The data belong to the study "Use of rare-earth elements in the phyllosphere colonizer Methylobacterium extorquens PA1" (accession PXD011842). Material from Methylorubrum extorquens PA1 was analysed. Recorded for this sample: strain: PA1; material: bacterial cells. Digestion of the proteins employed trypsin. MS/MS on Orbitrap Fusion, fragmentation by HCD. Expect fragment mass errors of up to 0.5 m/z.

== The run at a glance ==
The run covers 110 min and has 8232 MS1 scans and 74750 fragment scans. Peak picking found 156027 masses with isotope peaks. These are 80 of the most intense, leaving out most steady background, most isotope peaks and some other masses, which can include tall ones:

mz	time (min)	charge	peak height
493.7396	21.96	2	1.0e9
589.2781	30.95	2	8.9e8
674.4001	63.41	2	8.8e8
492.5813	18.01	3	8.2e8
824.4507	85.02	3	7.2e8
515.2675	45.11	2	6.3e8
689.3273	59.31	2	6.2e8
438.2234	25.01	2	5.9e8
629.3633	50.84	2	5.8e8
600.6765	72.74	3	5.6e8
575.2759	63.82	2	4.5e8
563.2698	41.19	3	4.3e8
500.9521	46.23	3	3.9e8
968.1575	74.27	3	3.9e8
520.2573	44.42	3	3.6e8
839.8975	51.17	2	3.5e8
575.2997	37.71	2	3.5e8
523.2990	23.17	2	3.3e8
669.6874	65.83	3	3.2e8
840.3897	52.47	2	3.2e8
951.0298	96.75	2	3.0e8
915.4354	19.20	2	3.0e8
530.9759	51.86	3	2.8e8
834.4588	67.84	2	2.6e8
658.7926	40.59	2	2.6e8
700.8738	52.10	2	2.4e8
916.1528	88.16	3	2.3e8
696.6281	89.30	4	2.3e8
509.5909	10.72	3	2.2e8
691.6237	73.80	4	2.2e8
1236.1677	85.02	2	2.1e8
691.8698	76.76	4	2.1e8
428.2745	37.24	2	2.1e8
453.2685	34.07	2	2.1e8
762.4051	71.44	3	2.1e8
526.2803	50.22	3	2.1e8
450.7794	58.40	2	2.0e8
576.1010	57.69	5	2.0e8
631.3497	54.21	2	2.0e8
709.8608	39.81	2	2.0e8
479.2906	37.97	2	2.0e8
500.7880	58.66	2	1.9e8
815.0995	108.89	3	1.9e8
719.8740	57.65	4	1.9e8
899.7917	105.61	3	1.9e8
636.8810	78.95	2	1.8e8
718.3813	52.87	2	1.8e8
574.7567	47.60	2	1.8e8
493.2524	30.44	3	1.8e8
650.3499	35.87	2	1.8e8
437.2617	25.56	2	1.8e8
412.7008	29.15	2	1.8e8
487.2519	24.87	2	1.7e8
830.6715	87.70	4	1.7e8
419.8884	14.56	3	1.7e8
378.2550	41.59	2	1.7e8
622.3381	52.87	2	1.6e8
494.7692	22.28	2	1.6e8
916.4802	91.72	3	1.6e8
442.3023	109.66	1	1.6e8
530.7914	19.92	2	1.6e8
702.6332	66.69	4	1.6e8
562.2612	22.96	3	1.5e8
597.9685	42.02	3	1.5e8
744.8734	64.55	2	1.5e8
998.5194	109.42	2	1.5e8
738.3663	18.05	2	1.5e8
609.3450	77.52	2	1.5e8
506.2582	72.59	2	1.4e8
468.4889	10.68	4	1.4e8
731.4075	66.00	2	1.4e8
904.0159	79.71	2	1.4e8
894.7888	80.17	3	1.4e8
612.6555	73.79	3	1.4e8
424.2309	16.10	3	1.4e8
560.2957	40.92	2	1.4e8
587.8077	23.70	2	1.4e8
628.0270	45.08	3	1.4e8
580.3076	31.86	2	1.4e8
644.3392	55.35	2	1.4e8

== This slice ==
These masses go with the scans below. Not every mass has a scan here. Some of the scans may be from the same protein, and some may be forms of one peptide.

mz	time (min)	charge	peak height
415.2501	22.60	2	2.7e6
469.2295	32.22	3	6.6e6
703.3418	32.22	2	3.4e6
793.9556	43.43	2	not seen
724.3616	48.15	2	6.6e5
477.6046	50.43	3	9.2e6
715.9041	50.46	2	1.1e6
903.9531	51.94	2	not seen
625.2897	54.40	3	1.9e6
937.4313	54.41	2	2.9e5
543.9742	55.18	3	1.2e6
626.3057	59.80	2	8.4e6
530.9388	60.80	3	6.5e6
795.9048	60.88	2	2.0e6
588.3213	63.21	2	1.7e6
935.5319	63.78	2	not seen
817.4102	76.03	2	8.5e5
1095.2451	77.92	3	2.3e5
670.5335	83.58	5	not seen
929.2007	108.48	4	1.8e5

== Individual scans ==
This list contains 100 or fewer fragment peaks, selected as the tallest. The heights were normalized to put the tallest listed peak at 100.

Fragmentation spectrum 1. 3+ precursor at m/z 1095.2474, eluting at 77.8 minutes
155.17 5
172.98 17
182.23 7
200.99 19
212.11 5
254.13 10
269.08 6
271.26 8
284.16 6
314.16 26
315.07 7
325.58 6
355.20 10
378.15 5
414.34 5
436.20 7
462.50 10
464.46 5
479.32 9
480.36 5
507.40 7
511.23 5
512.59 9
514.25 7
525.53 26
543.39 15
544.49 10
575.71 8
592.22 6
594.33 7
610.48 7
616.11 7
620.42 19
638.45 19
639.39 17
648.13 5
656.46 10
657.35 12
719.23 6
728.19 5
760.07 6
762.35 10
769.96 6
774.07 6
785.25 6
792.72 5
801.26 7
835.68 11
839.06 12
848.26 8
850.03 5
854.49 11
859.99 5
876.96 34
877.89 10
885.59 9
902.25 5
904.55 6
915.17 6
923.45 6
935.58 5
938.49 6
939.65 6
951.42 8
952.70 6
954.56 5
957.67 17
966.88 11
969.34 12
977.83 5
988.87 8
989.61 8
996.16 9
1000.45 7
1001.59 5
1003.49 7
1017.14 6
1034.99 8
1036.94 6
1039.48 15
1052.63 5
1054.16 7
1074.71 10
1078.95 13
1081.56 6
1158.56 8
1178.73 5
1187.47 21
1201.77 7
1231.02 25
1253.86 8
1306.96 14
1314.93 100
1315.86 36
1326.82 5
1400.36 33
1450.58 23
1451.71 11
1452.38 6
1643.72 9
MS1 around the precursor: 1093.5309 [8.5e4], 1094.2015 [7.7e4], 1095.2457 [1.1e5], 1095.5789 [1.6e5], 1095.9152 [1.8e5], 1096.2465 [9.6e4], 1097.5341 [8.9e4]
Peptide: TVIATGLPASPGAAVGEIVFNSEEAEAAKKAER
How sure: highly likely
Peak annotations:
989.61 → y18^2
1039.48 → y19^2
1074.71 → y20^2
1187.47 → y23^2
1231.02 → y24^2
1314.93 → y26^2
876.96 → y26^3
1450.58 → y29^2
200.99 → b2
314.16 → b3
543.39 → b6
656.46 → b7
1306.96 → b15
638.45 → b7-H2O

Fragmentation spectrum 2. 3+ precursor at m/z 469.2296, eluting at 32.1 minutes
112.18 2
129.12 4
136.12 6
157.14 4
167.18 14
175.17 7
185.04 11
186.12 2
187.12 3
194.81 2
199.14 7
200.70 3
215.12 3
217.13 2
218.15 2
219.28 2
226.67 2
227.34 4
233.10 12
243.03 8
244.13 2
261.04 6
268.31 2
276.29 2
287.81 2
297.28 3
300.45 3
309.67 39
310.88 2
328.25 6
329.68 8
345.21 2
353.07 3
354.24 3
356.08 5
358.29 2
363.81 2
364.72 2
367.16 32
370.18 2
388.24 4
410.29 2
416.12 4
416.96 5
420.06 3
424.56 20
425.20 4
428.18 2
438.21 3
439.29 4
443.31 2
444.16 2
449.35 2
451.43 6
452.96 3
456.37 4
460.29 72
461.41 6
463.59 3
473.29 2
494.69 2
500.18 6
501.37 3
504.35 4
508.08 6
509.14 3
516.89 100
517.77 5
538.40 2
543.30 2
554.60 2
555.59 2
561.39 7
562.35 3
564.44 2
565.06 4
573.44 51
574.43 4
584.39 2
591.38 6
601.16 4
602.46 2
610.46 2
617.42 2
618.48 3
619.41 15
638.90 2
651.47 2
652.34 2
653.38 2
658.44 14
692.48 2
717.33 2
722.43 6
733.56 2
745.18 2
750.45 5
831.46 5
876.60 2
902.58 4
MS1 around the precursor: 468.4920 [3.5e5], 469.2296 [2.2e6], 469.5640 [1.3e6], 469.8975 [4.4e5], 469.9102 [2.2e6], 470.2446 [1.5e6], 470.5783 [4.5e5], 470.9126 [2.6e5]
Peptide: EMILADDTEGRR
How sure: almost certain
Peak annotations:
175.17 → y1
388.24 → y3
309.67 → y5^2
367.16 → y6^2
424.56 → y7^2
460.29 → y8^2
516.89 → y9^2
573.44 → y10^2
261.04 → b2
233.10 → a2

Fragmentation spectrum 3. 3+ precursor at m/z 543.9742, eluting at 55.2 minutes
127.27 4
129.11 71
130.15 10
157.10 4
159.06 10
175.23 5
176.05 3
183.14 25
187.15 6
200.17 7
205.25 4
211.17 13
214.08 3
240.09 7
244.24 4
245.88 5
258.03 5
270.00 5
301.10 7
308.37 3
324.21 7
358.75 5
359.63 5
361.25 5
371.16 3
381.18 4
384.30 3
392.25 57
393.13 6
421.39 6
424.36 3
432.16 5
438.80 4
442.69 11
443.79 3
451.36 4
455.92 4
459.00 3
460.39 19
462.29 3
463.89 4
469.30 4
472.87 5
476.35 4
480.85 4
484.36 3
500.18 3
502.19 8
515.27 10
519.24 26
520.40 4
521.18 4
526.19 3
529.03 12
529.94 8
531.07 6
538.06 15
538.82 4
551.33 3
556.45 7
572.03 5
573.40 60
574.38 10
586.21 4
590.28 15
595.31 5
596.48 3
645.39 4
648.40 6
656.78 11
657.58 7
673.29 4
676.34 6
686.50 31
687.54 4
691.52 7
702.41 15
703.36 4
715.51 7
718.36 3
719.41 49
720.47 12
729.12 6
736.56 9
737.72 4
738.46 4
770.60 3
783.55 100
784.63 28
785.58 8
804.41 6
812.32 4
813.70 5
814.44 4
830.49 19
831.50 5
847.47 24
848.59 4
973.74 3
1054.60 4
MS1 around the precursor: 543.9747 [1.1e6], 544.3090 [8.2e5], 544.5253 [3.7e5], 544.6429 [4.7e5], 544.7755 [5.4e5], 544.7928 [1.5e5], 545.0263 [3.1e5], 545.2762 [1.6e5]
Peptide: (carb)-RFGDAEKPLLVSVR
How sure: more likely than not
Peak annotations:
175.23 → y1
361.25 → y3
460.39 → y4
573.40 → y5
686.50 → y6
783.55 → y7
392.25 → y7^2
200.17 → b1
519.24 → b4
590.28 → b5
719.41 → b6
847.47 → b7
157.10 → y1-H2O
702.41 → b6-NH3
538.06 → prec-H2O^3
520.40 → b4 iso1
574.38 → y5 iso1
687.54 → y6 iso1
703.36 → b6-NH3 iso1
720.47 → b6 iso1
784.63 → y7 iso1
848.59 → b7 iso1

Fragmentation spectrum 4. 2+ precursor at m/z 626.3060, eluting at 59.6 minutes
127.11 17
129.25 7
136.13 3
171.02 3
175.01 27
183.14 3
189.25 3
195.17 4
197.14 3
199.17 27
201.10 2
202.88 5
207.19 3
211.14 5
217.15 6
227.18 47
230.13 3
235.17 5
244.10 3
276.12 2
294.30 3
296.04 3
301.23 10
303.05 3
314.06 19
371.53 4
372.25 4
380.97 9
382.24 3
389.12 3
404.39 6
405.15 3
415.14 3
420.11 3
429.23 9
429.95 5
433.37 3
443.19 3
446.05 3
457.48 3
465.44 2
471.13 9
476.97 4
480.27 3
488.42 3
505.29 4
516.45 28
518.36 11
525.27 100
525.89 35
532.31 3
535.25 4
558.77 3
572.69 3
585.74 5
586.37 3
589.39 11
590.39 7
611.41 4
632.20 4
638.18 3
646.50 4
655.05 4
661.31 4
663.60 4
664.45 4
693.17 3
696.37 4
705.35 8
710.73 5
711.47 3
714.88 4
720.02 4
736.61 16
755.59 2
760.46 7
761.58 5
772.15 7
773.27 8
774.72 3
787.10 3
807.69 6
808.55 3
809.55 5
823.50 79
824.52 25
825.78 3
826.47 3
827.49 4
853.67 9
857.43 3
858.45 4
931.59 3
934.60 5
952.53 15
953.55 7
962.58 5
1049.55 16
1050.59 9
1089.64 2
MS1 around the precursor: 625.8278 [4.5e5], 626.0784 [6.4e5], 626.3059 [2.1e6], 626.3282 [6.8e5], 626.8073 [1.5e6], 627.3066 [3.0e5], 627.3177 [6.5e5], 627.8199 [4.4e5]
Peptide: AMPESFAELTR
How sure: almost certain
Peak annotations:
276.12 → y2
518.36 → y4
589.39 → y5
736.61 → y6
823.50 → y7
952.53 → y8
1049.55 → y9
525.27 → y9^2
429.23 → b4
372.25 → y3-NH3
934.60 → y8-H2O
175.01 → a2 or y1
516.45 → y9-H2O^2 or b5
824.52 → y7 iso1
953.55 → y8 iso1
1050.59 → y9 iso1

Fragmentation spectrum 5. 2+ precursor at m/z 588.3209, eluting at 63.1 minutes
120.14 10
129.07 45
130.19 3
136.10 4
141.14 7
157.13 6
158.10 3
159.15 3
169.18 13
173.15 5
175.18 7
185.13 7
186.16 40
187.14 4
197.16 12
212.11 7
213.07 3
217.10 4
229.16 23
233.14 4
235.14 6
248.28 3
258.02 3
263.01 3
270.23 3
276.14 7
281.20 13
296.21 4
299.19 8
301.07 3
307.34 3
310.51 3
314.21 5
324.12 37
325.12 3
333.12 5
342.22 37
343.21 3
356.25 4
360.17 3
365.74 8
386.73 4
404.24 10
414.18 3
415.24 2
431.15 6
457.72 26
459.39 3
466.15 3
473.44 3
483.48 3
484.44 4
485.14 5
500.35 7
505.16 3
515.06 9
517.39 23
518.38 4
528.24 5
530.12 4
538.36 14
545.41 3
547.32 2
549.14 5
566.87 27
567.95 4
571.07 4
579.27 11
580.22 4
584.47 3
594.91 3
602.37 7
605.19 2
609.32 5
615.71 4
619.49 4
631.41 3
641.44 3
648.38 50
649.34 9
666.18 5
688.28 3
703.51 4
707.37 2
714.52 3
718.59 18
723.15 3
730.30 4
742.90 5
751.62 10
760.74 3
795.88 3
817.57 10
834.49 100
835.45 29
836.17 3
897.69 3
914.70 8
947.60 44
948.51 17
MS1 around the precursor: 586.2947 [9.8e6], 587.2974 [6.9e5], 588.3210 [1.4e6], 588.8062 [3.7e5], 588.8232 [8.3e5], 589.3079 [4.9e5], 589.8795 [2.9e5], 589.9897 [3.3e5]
Peptide: (carb)-GKLWMLQTR
How sure: more likely than not
Other candidates: GK(carb)LWMLQTR [less likely]
The fragments leave the site open.
Peak annotations, assuming the first:
175.18 → y1
276.14 → y2
404.24 → y3
517.39 → y4
648.38 → y5
834.49 → y6
947.60 → y7
538.36 → y8^2
229.16 → b2
342.22 → b3
528.24 → b4
157.13 → y1-H2O
212.11 → b2-NH3
641.44 → b5-H2O
314.21 → a3
579.27 → prec-H2O^2
159.15 → immonium W
518.38 → y4 iso1
649.34 → y5 iso1
835.45 → y6 iso1
948.51 → y7 iso1

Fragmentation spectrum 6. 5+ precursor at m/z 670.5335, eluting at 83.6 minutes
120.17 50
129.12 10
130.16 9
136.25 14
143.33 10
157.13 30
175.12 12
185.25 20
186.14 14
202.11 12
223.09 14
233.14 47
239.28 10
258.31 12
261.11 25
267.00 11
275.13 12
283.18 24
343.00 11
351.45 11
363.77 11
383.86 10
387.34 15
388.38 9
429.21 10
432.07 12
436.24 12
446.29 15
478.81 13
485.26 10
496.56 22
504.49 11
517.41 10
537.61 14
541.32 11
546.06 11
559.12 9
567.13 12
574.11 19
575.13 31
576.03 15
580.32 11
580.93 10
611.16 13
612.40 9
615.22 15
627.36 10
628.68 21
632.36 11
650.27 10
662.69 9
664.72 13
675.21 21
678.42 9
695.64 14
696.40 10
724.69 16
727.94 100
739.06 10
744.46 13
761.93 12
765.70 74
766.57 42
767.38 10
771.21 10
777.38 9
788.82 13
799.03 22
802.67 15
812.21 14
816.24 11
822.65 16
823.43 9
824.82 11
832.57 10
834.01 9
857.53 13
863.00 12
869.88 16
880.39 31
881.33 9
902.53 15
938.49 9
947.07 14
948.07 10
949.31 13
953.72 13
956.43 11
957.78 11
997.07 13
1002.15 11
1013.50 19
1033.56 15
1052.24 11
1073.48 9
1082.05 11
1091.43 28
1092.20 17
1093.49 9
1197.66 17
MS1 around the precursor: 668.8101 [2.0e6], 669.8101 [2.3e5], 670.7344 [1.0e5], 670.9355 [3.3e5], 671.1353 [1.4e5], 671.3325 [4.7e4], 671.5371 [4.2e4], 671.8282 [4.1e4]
Peptide: FITMYSNVVLGVEHHAFEEALEHYKEQK
How sure: almost certain
Peak annotations:
275.13 → y2
832.57 → y6
880.39 → y14^2
727.94 → y18^3
765.70 → y19^3
261.11 → b2
857.53 → b7
956.43 → b8
938.49 → b8-H2O
233.14 → a2
120.17 → immonium F
136.25 → immonium Y

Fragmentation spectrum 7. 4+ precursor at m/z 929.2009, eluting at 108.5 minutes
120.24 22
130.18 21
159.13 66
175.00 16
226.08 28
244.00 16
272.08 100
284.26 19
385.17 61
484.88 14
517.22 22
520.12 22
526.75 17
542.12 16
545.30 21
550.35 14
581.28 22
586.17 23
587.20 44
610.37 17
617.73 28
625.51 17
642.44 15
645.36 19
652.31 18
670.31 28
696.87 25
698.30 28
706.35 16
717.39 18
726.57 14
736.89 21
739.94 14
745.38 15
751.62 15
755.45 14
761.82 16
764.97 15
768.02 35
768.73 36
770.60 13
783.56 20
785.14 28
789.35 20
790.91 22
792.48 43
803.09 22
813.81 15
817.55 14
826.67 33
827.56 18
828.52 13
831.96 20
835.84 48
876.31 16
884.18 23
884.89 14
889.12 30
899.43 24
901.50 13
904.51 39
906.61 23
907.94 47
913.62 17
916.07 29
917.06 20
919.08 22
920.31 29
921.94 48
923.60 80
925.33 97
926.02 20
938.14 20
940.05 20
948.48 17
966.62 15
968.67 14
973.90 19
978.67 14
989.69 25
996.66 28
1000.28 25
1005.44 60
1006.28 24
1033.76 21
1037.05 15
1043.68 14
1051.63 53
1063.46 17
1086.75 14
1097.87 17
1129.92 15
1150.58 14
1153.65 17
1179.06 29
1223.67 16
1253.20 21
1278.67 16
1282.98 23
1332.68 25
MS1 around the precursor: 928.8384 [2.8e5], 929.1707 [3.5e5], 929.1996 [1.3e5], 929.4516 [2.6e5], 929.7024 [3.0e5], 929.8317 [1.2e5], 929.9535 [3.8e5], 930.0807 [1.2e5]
Peptide: IVRDEHGSEFPQGAEDQLWGAIGAVFDSWMIPR
How sure: almost certain
Peak annotations:
175.00 → y1
272.08 → y2
385.17 → y3
789.35 → y6
904.51 → y7
1051.63 → y8
1150.58 → y9
1278.67 → y11
973.90 → y17^2
698.30 → b12^2
948.48 → b17^2
1005.44 → b18^2 or b9-H2O
120.24 → immonium F
159.13 → immonium W

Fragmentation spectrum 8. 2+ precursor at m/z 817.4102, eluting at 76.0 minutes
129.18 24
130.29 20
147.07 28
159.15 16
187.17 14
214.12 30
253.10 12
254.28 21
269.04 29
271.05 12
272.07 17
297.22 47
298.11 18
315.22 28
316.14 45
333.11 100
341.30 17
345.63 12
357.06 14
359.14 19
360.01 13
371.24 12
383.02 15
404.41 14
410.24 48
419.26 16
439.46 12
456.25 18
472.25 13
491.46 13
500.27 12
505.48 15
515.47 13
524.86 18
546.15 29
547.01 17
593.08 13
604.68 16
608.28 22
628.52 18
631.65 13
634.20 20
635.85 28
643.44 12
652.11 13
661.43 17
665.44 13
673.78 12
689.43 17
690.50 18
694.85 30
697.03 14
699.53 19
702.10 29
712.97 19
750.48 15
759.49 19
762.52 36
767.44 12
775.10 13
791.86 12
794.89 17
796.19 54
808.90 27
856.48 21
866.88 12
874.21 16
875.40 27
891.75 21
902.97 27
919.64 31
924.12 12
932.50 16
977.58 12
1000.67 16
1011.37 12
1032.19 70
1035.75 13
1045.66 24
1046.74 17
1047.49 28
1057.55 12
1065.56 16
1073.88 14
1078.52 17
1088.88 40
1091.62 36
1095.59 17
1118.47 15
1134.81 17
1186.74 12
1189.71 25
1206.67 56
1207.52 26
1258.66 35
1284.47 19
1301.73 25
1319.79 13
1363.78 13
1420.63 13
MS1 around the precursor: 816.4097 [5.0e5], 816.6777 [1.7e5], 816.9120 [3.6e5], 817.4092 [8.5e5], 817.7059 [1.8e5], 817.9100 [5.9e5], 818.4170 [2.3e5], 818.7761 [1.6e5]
Peptide: (carb)-GLTLDTDLKADDWK
How sure: highly likely
Peak annotations:
147.07 → y1
333.11 → y2
634.20 → y5
762.52 → y6
875.40 → y7
1091.62 → y9
1206.67 → y10
1319.79 → y11
1420.63 → y12
767.44 → y13^2
214.12 → b2
315.22 → b3
759.49 → b7
1000.67 → b9
1186.74 → b11
1301.73 → b12
129.18 → y1-H2O
316.14 → y2-NH3
297.22 → b3-H2O
410.24 → b4-H2O
159.15 → immonium W
1207.52 → y10 iso1

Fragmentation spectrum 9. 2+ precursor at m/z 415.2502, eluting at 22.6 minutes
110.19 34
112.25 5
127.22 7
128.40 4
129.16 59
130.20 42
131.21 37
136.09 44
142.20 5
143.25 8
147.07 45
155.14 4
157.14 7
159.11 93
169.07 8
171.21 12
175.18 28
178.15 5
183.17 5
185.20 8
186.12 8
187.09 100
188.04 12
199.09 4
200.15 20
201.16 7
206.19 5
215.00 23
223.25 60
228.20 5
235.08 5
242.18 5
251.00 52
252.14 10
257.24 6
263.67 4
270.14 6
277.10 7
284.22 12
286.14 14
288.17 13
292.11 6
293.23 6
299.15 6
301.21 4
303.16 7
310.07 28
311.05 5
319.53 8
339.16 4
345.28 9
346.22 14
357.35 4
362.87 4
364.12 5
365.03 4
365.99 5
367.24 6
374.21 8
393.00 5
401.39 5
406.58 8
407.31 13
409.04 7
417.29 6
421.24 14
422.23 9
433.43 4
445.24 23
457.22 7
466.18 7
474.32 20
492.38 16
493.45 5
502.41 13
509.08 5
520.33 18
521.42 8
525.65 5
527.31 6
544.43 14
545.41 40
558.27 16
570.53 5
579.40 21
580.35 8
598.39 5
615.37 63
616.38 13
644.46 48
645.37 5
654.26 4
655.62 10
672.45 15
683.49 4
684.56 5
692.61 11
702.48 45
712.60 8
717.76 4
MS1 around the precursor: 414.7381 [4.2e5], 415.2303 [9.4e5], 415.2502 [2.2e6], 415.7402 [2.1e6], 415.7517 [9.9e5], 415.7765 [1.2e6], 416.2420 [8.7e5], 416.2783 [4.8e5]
Peptide: HLIGVYK
How sure: almost certain
Peak annotations:
147.07 → y1
310.07 → y2
466.18 → y4
579.40 → y5
251.00 → b2
364.12 → b3
421.24 → b4
520.33 → b5
683.49 → b6
129.16 → y1-H2O
346.22 → b3-H2O
502.41 → b5-H2O
223.25 → a2
136.09 → immonium Y
521.42 → b5 iso1
580.35 → y5 iso1

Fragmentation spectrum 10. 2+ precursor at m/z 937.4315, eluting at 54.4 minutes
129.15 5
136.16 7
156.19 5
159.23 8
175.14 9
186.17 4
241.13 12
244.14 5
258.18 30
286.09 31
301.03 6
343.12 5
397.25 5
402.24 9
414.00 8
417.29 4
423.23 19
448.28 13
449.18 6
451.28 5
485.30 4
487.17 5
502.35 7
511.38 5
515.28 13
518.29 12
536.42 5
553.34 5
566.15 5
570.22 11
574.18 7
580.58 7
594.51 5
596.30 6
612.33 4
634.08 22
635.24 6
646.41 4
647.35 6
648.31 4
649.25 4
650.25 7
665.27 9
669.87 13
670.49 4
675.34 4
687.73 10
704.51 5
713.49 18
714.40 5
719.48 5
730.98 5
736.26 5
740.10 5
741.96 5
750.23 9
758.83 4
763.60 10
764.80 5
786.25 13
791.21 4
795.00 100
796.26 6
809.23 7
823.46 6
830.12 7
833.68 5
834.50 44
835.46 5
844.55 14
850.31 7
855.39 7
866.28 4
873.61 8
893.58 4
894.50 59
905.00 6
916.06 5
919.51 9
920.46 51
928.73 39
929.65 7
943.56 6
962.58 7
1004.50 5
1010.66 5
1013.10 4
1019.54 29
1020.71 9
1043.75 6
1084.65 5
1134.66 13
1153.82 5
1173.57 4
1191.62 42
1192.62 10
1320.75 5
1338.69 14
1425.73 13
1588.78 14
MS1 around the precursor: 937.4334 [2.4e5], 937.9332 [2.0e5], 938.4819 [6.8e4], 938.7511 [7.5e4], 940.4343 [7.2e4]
Peptide: WVYSFGDGKAEGEAAMR
How sure: almost certain
Peak annotations:
175.14 → y1
448.28 → y4
763.60 → y7
834.50 → y8
962.58 → y9
1019.54 → y10
1134.66 → y11
1191.62 → y12
596.30 → y12^2
1338.69 → y13
669.87 → y13^2
1425.73 → y14
713.49 → y14^2
1588.78 → y15
795.00 → y15^2
844.55 → y16^2
286.09 → b2
536.42 → b4
855.39 → b7
1173.57 → y12-H2O
1320.75 → y13-H2O
518.29 → b4-H2O
665.27 → b5-H2O
894.50 → b8-H2O
258.18 → a2
928.73 → prec-H2O^2
136.16 → immonium Y
835.46 → y8 iso1
1020.71 → y10 iso1
1192.62 → y12 iso1

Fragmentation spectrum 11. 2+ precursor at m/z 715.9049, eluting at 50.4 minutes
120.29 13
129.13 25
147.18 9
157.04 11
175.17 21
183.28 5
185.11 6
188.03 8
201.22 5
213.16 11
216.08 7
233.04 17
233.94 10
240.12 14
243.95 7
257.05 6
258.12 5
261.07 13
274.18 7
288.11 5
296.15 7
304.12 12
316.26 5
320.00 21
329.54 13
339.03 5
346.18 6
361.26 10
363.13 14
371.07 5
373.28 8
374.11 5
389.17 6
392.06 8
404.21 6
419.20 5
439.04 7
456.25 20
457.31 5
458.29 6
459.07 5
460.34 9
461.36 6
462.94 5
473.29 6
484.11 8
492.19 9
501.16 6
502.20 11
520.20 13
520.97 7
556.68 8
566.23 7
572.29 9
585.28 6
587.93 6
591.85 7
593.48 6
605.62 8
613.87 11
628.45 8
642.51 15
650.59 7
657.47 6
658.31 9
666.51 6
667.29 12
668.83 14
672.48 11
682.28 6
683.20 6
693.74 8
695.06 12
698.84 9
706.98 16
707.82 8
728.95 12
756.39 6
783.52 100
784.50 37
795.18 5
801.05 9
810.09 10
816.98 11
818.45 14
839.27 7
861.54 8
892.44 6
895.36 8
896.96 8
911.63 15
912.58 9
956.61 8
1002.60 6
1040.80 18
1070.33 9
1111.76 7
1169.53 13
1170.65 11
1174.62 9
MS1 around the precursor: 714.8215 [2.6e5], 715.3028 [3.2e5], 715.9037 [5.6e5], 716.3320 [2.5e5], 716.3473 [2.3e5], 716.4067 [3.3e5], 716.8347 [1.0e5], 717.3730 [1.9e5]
Peptide: FGDAEKPLLVSVR
How sure: almost certain
Peak annotations:
175.17 → y1
274.18 → y2
361.26 → y3
460.34 → y4
783.52 → y7
911.63 → y8
456.25 → y8^2
1040.80 → y9
1111.76 → y10
613.87 → y11^2
642.51 → y12^2
320.00 → b3
520.20 → b5
157.04 → y1-H2O
502.20 → b5-H2O
363.13 → a4
492.19 → a5
706.98 → prec-H2O^2
784.50 → y7 iso1
912.58 → y8 iso1

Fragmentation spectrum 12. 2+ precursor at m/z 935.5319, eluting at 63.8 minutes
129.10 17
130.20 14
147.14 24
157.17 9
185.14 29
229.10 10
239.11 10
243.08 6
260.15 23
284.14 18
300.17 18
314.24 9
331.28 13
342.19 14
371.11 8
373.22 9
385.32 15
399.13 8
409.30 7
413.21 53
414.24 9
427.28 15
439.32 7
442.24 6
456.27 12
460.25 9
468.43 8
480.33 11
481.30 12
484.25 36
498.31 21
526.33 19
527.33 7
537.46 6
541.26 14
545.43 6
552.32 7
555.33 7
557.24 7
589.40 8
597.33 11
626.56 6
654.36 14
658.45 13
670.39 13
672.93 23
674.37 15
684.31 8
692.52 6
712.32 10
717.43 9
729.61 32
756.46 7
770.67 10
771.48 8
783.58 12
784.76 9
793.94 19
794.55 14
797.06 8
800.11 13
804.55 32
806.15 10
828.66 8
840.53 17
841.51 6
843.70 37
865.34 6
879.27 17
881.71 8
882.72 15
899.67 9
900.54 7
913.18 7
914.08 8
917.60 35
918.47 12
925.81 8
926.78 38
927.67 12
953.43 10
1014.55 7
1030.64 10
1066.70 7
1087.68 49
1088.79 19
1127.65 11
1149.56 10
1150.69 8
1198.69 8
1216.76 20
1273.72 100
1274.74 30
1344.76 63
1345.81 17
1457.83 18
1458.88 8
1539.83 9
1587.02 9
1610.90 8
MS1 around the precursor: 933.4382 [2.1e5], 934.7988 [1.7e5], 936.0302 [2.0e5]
Peptide: IAVELAGEGLISKEEAIK
How sure: almost certain
Peak annotations:
147.14 → y1
260.15 → y2
331.28 → y3
460.25 → y4
589.40 → y5
717.43 → y6
804.55 → y7
917.60 → y8
1030.64 → y9
1087.68 → y10
1216.76 → y11
1273.72 → y12
1344.76 → y13
672.93 → y13^2
1457.83 → y14
729.61 → y14^2
1587.02 → y15
793.94 → y15^2
843.70 → y16^2
879.27 → y17^2
185.14 → b2
284.14 → b3
413.21 → b4
526.33 → b5
597.33 → b6
654.36 → b7
783.58 → b8
840.53 → b9
953.43 → b10
1066.70 → b11
1539.83 → b15
1610.90 → b16
806.15 → b16^2
129.10 → y1-H2O
243.08 → y2-NH3
314.24 → y3-NH3
442.24 → y4-H2O
1198.69 → y11-H2O
157.17 → a2
385.32 → a4
498.31 → a5
926.78 → prec-H2O^2
414.24 → b4 iso1
527.33 → b5 iso1
841.51 → b9 iso1
918.47 → y8 iso1
1088.79 → y10 iso1
1274.74 → y12 iso1
1345.81 → y13 iso1
1458.88 → y14 iso1

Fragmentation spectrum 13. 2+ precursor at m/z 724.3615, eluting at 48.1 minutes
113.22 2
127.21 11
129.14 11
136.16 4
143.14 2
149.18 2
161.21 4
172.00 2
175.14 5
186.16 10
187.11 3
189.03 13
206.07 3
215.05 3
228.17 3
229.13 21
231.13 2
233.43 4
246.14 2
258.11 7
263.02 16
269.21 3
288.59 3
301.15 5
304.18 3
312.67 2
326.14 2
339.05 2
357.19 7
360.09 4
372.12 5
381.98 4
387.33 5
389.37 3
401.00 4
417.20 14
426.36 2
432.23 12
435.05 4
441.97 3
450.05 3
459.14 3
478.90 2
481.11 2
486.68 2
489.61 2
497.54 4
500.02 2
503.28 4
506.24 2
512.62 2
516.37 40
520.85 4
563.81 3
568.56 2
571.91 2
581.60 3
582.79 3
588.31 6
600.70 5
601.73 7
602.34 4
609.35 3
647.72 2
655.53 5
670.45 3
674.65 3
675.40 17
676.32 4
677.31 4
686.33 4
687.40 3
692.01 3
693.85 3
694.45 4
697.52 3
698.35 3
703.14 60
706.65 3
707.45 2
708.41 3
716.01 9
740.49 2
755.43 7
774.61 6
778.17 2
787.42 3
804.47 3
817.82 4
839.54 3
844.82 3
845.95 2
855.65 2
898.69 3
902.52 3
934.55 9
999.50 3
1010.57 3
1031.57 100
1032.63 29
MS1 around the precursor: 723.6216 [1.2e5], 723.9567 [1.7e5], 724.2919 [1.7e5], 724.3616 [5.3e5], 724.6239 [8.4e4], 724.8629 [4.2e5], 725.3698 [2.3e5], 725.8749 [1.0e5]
Peptide: GMGK(carb)PC(cam)VSGVGSIR
How sure: highly likely
Peak annotations:
175.14 → y1
432.23 → y4
588.31 → y6
675.40 → y7
934.55 → y9
1031.57 → y10
516.37 → y10^2
189.03 → b2
246.14 → b3
417.20 → b4
357.19 → y3-H2O
228.17 → b3-H2O
755.43 → b7-H2O
999.50 → b10-NH3
676.32 → y7 iso1
1032.63 → y10 iso1

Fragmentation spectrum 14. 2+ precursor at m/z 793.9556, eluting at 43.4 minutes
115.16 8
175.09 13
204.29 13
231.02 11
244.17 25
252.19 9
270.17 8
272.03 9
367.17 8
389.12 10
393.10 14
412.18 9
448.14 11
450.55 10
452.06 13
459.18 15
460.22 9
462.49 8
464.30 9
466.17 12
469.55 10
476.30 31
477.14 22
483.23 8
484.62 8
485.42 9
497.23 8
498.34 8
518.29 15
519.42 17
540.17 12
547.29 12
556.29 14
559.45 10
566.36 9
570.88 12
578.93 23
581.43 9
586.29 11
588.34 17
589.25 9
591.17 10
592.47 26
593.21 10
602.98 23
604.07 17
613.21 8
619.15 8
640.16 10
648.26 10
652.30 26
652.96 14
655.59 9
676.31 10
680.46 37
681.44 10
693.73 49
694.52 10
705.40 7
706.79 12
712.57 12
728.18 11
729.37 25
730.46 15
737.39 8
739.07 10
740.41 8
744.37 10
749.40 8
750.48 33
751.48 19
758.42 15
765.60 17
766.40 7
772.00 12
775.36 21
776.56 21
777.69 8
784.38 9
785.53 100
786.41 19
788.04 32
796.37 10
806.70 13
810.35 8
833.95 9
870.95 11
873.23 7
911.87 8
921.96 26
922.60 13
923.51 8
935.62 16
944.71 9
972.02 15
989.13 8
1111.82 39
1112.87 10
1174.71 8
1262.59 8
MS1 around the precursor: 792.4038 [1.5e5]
Against scan 11, the neutral mass is about 156.10 Da heavier. The peaks in common include scan 11's y1 and y10. Shifted by that mass: scan 11's b3 to 476.30 (b4 here), b5 to 676.31 (b6 here).
Peptide: RFGDAEKPLLVSVR
How sure: highly likely
Peak annotations:
175.09 → y1
1111.82 → y10
476.30 → b4
547.29 → b5
676.31 → b6
459.18 → b4-NH3
448.14 → a4
648.26 → a6
1112.87 → y10 iso1

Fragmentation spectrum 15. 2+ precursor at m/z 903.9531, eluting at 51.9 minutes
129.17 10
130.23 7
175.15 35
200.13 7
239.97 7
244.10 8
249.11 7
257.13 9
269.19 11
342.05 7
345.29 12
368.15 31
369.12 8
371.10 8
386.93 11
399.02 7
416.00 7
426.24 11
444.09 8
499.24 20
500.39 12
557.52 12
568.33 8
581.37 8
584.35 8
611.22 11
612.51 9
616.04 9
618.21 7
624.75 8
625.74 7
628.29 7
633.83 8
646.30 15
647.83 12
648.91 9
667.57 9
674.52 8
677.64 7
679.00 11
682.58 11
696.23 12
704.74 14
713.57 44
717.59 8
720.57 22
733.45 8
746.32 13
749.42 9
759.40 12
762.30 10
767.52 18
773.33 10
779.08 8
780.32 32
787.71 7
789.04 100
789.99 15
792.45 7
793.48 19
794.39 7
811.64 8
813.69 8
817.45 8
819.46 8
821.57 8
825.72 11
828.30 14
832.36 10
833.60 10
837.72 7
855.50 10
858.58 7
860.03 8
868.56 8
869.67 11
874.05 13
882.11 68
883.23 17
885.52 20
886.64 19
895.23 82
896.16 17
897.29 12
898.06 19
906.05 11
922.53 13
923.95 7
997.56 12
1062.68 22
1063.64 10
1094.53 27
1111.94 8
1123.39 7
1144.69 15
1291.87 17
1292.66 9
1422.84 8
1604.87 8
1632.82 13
Peptide: TEHMFFEGDRIVAVR
How sure: almost certain
Peak annotations:
175.15 → y1
345.29 → y3
557.52 → y5
713.57 → y6
885.52 → y8
581.37 → y10^2
720.57 → y12^2
789.04 → y13^2
368.15 → b3
499.24 → b4
646.30 → b5
793.48 → b6
922.53 → b7
1094.53 → b9
682.58 → b11^2
767.52 → b13^2
1632.82 → b14
426.24 → y4-H2O
811.64 → y7-NH3
868.56 → y8-NH3
997.56 → y9-NH3
1144.69 → y10-NH3
1422.84 → y12-NH3
628.29 → b5-H2O
618.21 → a5
1604.87 → a14
895.23 → prec-H2O^2
369.12 → b3 iso1
794.39 → b6 iso1

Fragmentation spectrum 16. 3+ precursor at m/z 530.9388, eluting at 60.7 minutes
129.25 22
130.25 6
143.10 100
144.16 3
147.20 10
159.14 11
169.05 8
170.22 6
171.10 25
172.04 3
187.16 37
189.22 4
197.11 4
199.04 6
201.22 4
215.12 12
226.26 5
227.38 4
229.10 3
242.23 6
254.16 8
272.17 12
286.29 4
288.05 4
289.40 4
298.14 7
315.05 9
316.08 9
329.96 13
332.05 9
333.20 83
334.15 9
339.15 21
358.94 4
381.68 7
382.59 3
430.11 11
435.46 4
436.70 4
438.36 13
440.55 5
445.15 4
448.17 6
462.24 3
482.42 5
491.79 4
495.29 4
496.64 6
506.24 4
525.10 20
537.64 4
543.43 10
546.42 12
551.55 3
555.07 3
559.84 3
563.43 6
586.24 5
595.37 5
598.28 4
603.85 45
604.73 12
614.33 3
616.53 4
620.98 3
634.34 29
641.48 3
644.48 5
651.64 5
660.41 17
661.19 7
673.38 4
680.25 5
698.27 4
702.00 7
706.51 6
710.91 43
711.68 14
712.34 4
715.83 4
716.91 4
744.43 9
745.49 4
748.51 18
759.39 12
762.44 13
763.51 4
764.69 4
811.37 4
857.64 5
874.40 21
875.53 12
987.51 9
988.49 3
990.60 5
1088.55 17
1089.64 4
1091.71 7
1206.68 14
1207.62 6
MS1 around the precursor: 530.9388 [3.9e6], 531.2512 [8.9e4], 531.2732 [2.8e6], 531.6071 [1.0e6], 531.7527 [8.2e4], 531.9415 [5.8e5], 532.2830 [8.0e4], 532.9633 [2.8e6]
Relative to scan 8, the neutral mass is about 43.01 Da lighter. Shared peaks include scan 8's y1, y2, y5, y6, y9 and y10. Moved by the same mass: scan 8's b2 to 171.10, b3 to 272.17.
Peptide: GLTLDTDLKADDWK
How sure: almost certain
Peak annotations:
147.20 → y1
333.20 → y2
448.17 → y3
634.34 → y5
762.44 → y6
438.36 → y7^2
990.60 → y8
1091.71 → y9
546.42 → y9^2
1206.68 → y10
603.85 → y10^2
660.41 → y11^2
710.91 → y12^2
171.10 → b2
272.17 → b3
744.43 → y6-H2O
254.16 → b3-H2O
143.10 → a2
525.10 → prec-H2O^3
159.14 → immonium W
763.51 → y6 iso1
1207.62 → y10 iso1

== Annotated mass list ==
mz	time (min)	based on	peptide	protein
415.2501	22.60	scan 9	HLIGVYK	ppdK
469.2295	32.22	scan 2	EMILADDTEGRR	ppdK
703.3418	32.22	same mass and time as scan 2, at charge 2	EMILADDTEGRR	ppdK
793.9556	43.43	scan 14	RFGDAEKPLLVSVR	ppdK
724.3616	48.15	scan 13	GMGK(carb)PC(cam)VSGVGSIR	ppdK
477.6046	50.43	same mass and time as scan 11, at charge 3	FGDAEKPLLVSVR	ppdK
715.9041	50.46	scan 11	FGDAEKPLLVSVR	ppdK
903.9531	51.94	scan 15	TEHMFFEGDRIVAVR	ppdK
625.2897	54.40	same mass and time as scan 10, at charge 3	WVYSFGDGKAEGEAAMR	ppdK
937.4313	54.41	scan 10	WVYSFGDGKAEGEAAMR	ppdK
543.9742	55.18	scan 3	(carb)-RFGDAEKPLLVSVR (uncertain)	ppdK, if the peptide is right
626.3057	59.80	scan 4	AMPESFAELTR	ppdK
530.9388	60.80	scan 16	GLTLDTDLKADDWK	ppdK
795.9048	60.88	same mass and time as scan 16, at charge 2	GLTLDTDLKADDWK	ppdK
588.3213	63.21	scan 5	(carb)-GKLWMLQTR (site uncertain)	ppdK
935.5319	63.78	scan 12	IAVELAGEGLISKEEAIK	ppdK
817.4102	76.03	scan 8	(carb)-GLTLDTDLKADDWK	ppdK
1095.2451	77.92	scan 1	TVIATGLPASPGAAVGEIVFNSEEAEAAKKAER	ppdK
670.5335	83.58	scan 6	FITMYSNVVLGVEHHAFEEALEHYKEQK	ppdK
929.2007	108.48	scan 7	IVRDEHGSEFPQGAEDQLWGAIGAVFDSWMIPR	ppdK

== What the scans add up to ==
- Scans 1, 2, 4, 5, 6, 7, 8, 9, 10, 11, 12, 13, 14, 15 and 16: 14 peptides of Pyruvate, phosphate dikinase (ppdK, A0A1P8QT29, Methylorubrum extorquens). These scans cover residues 4-20, 83-96, 140-188, 190-222, 312-322, 344-352, 364-381, 403-435, 475-488 and 575-601 of its 888 residues. Scan 3 may belong here too.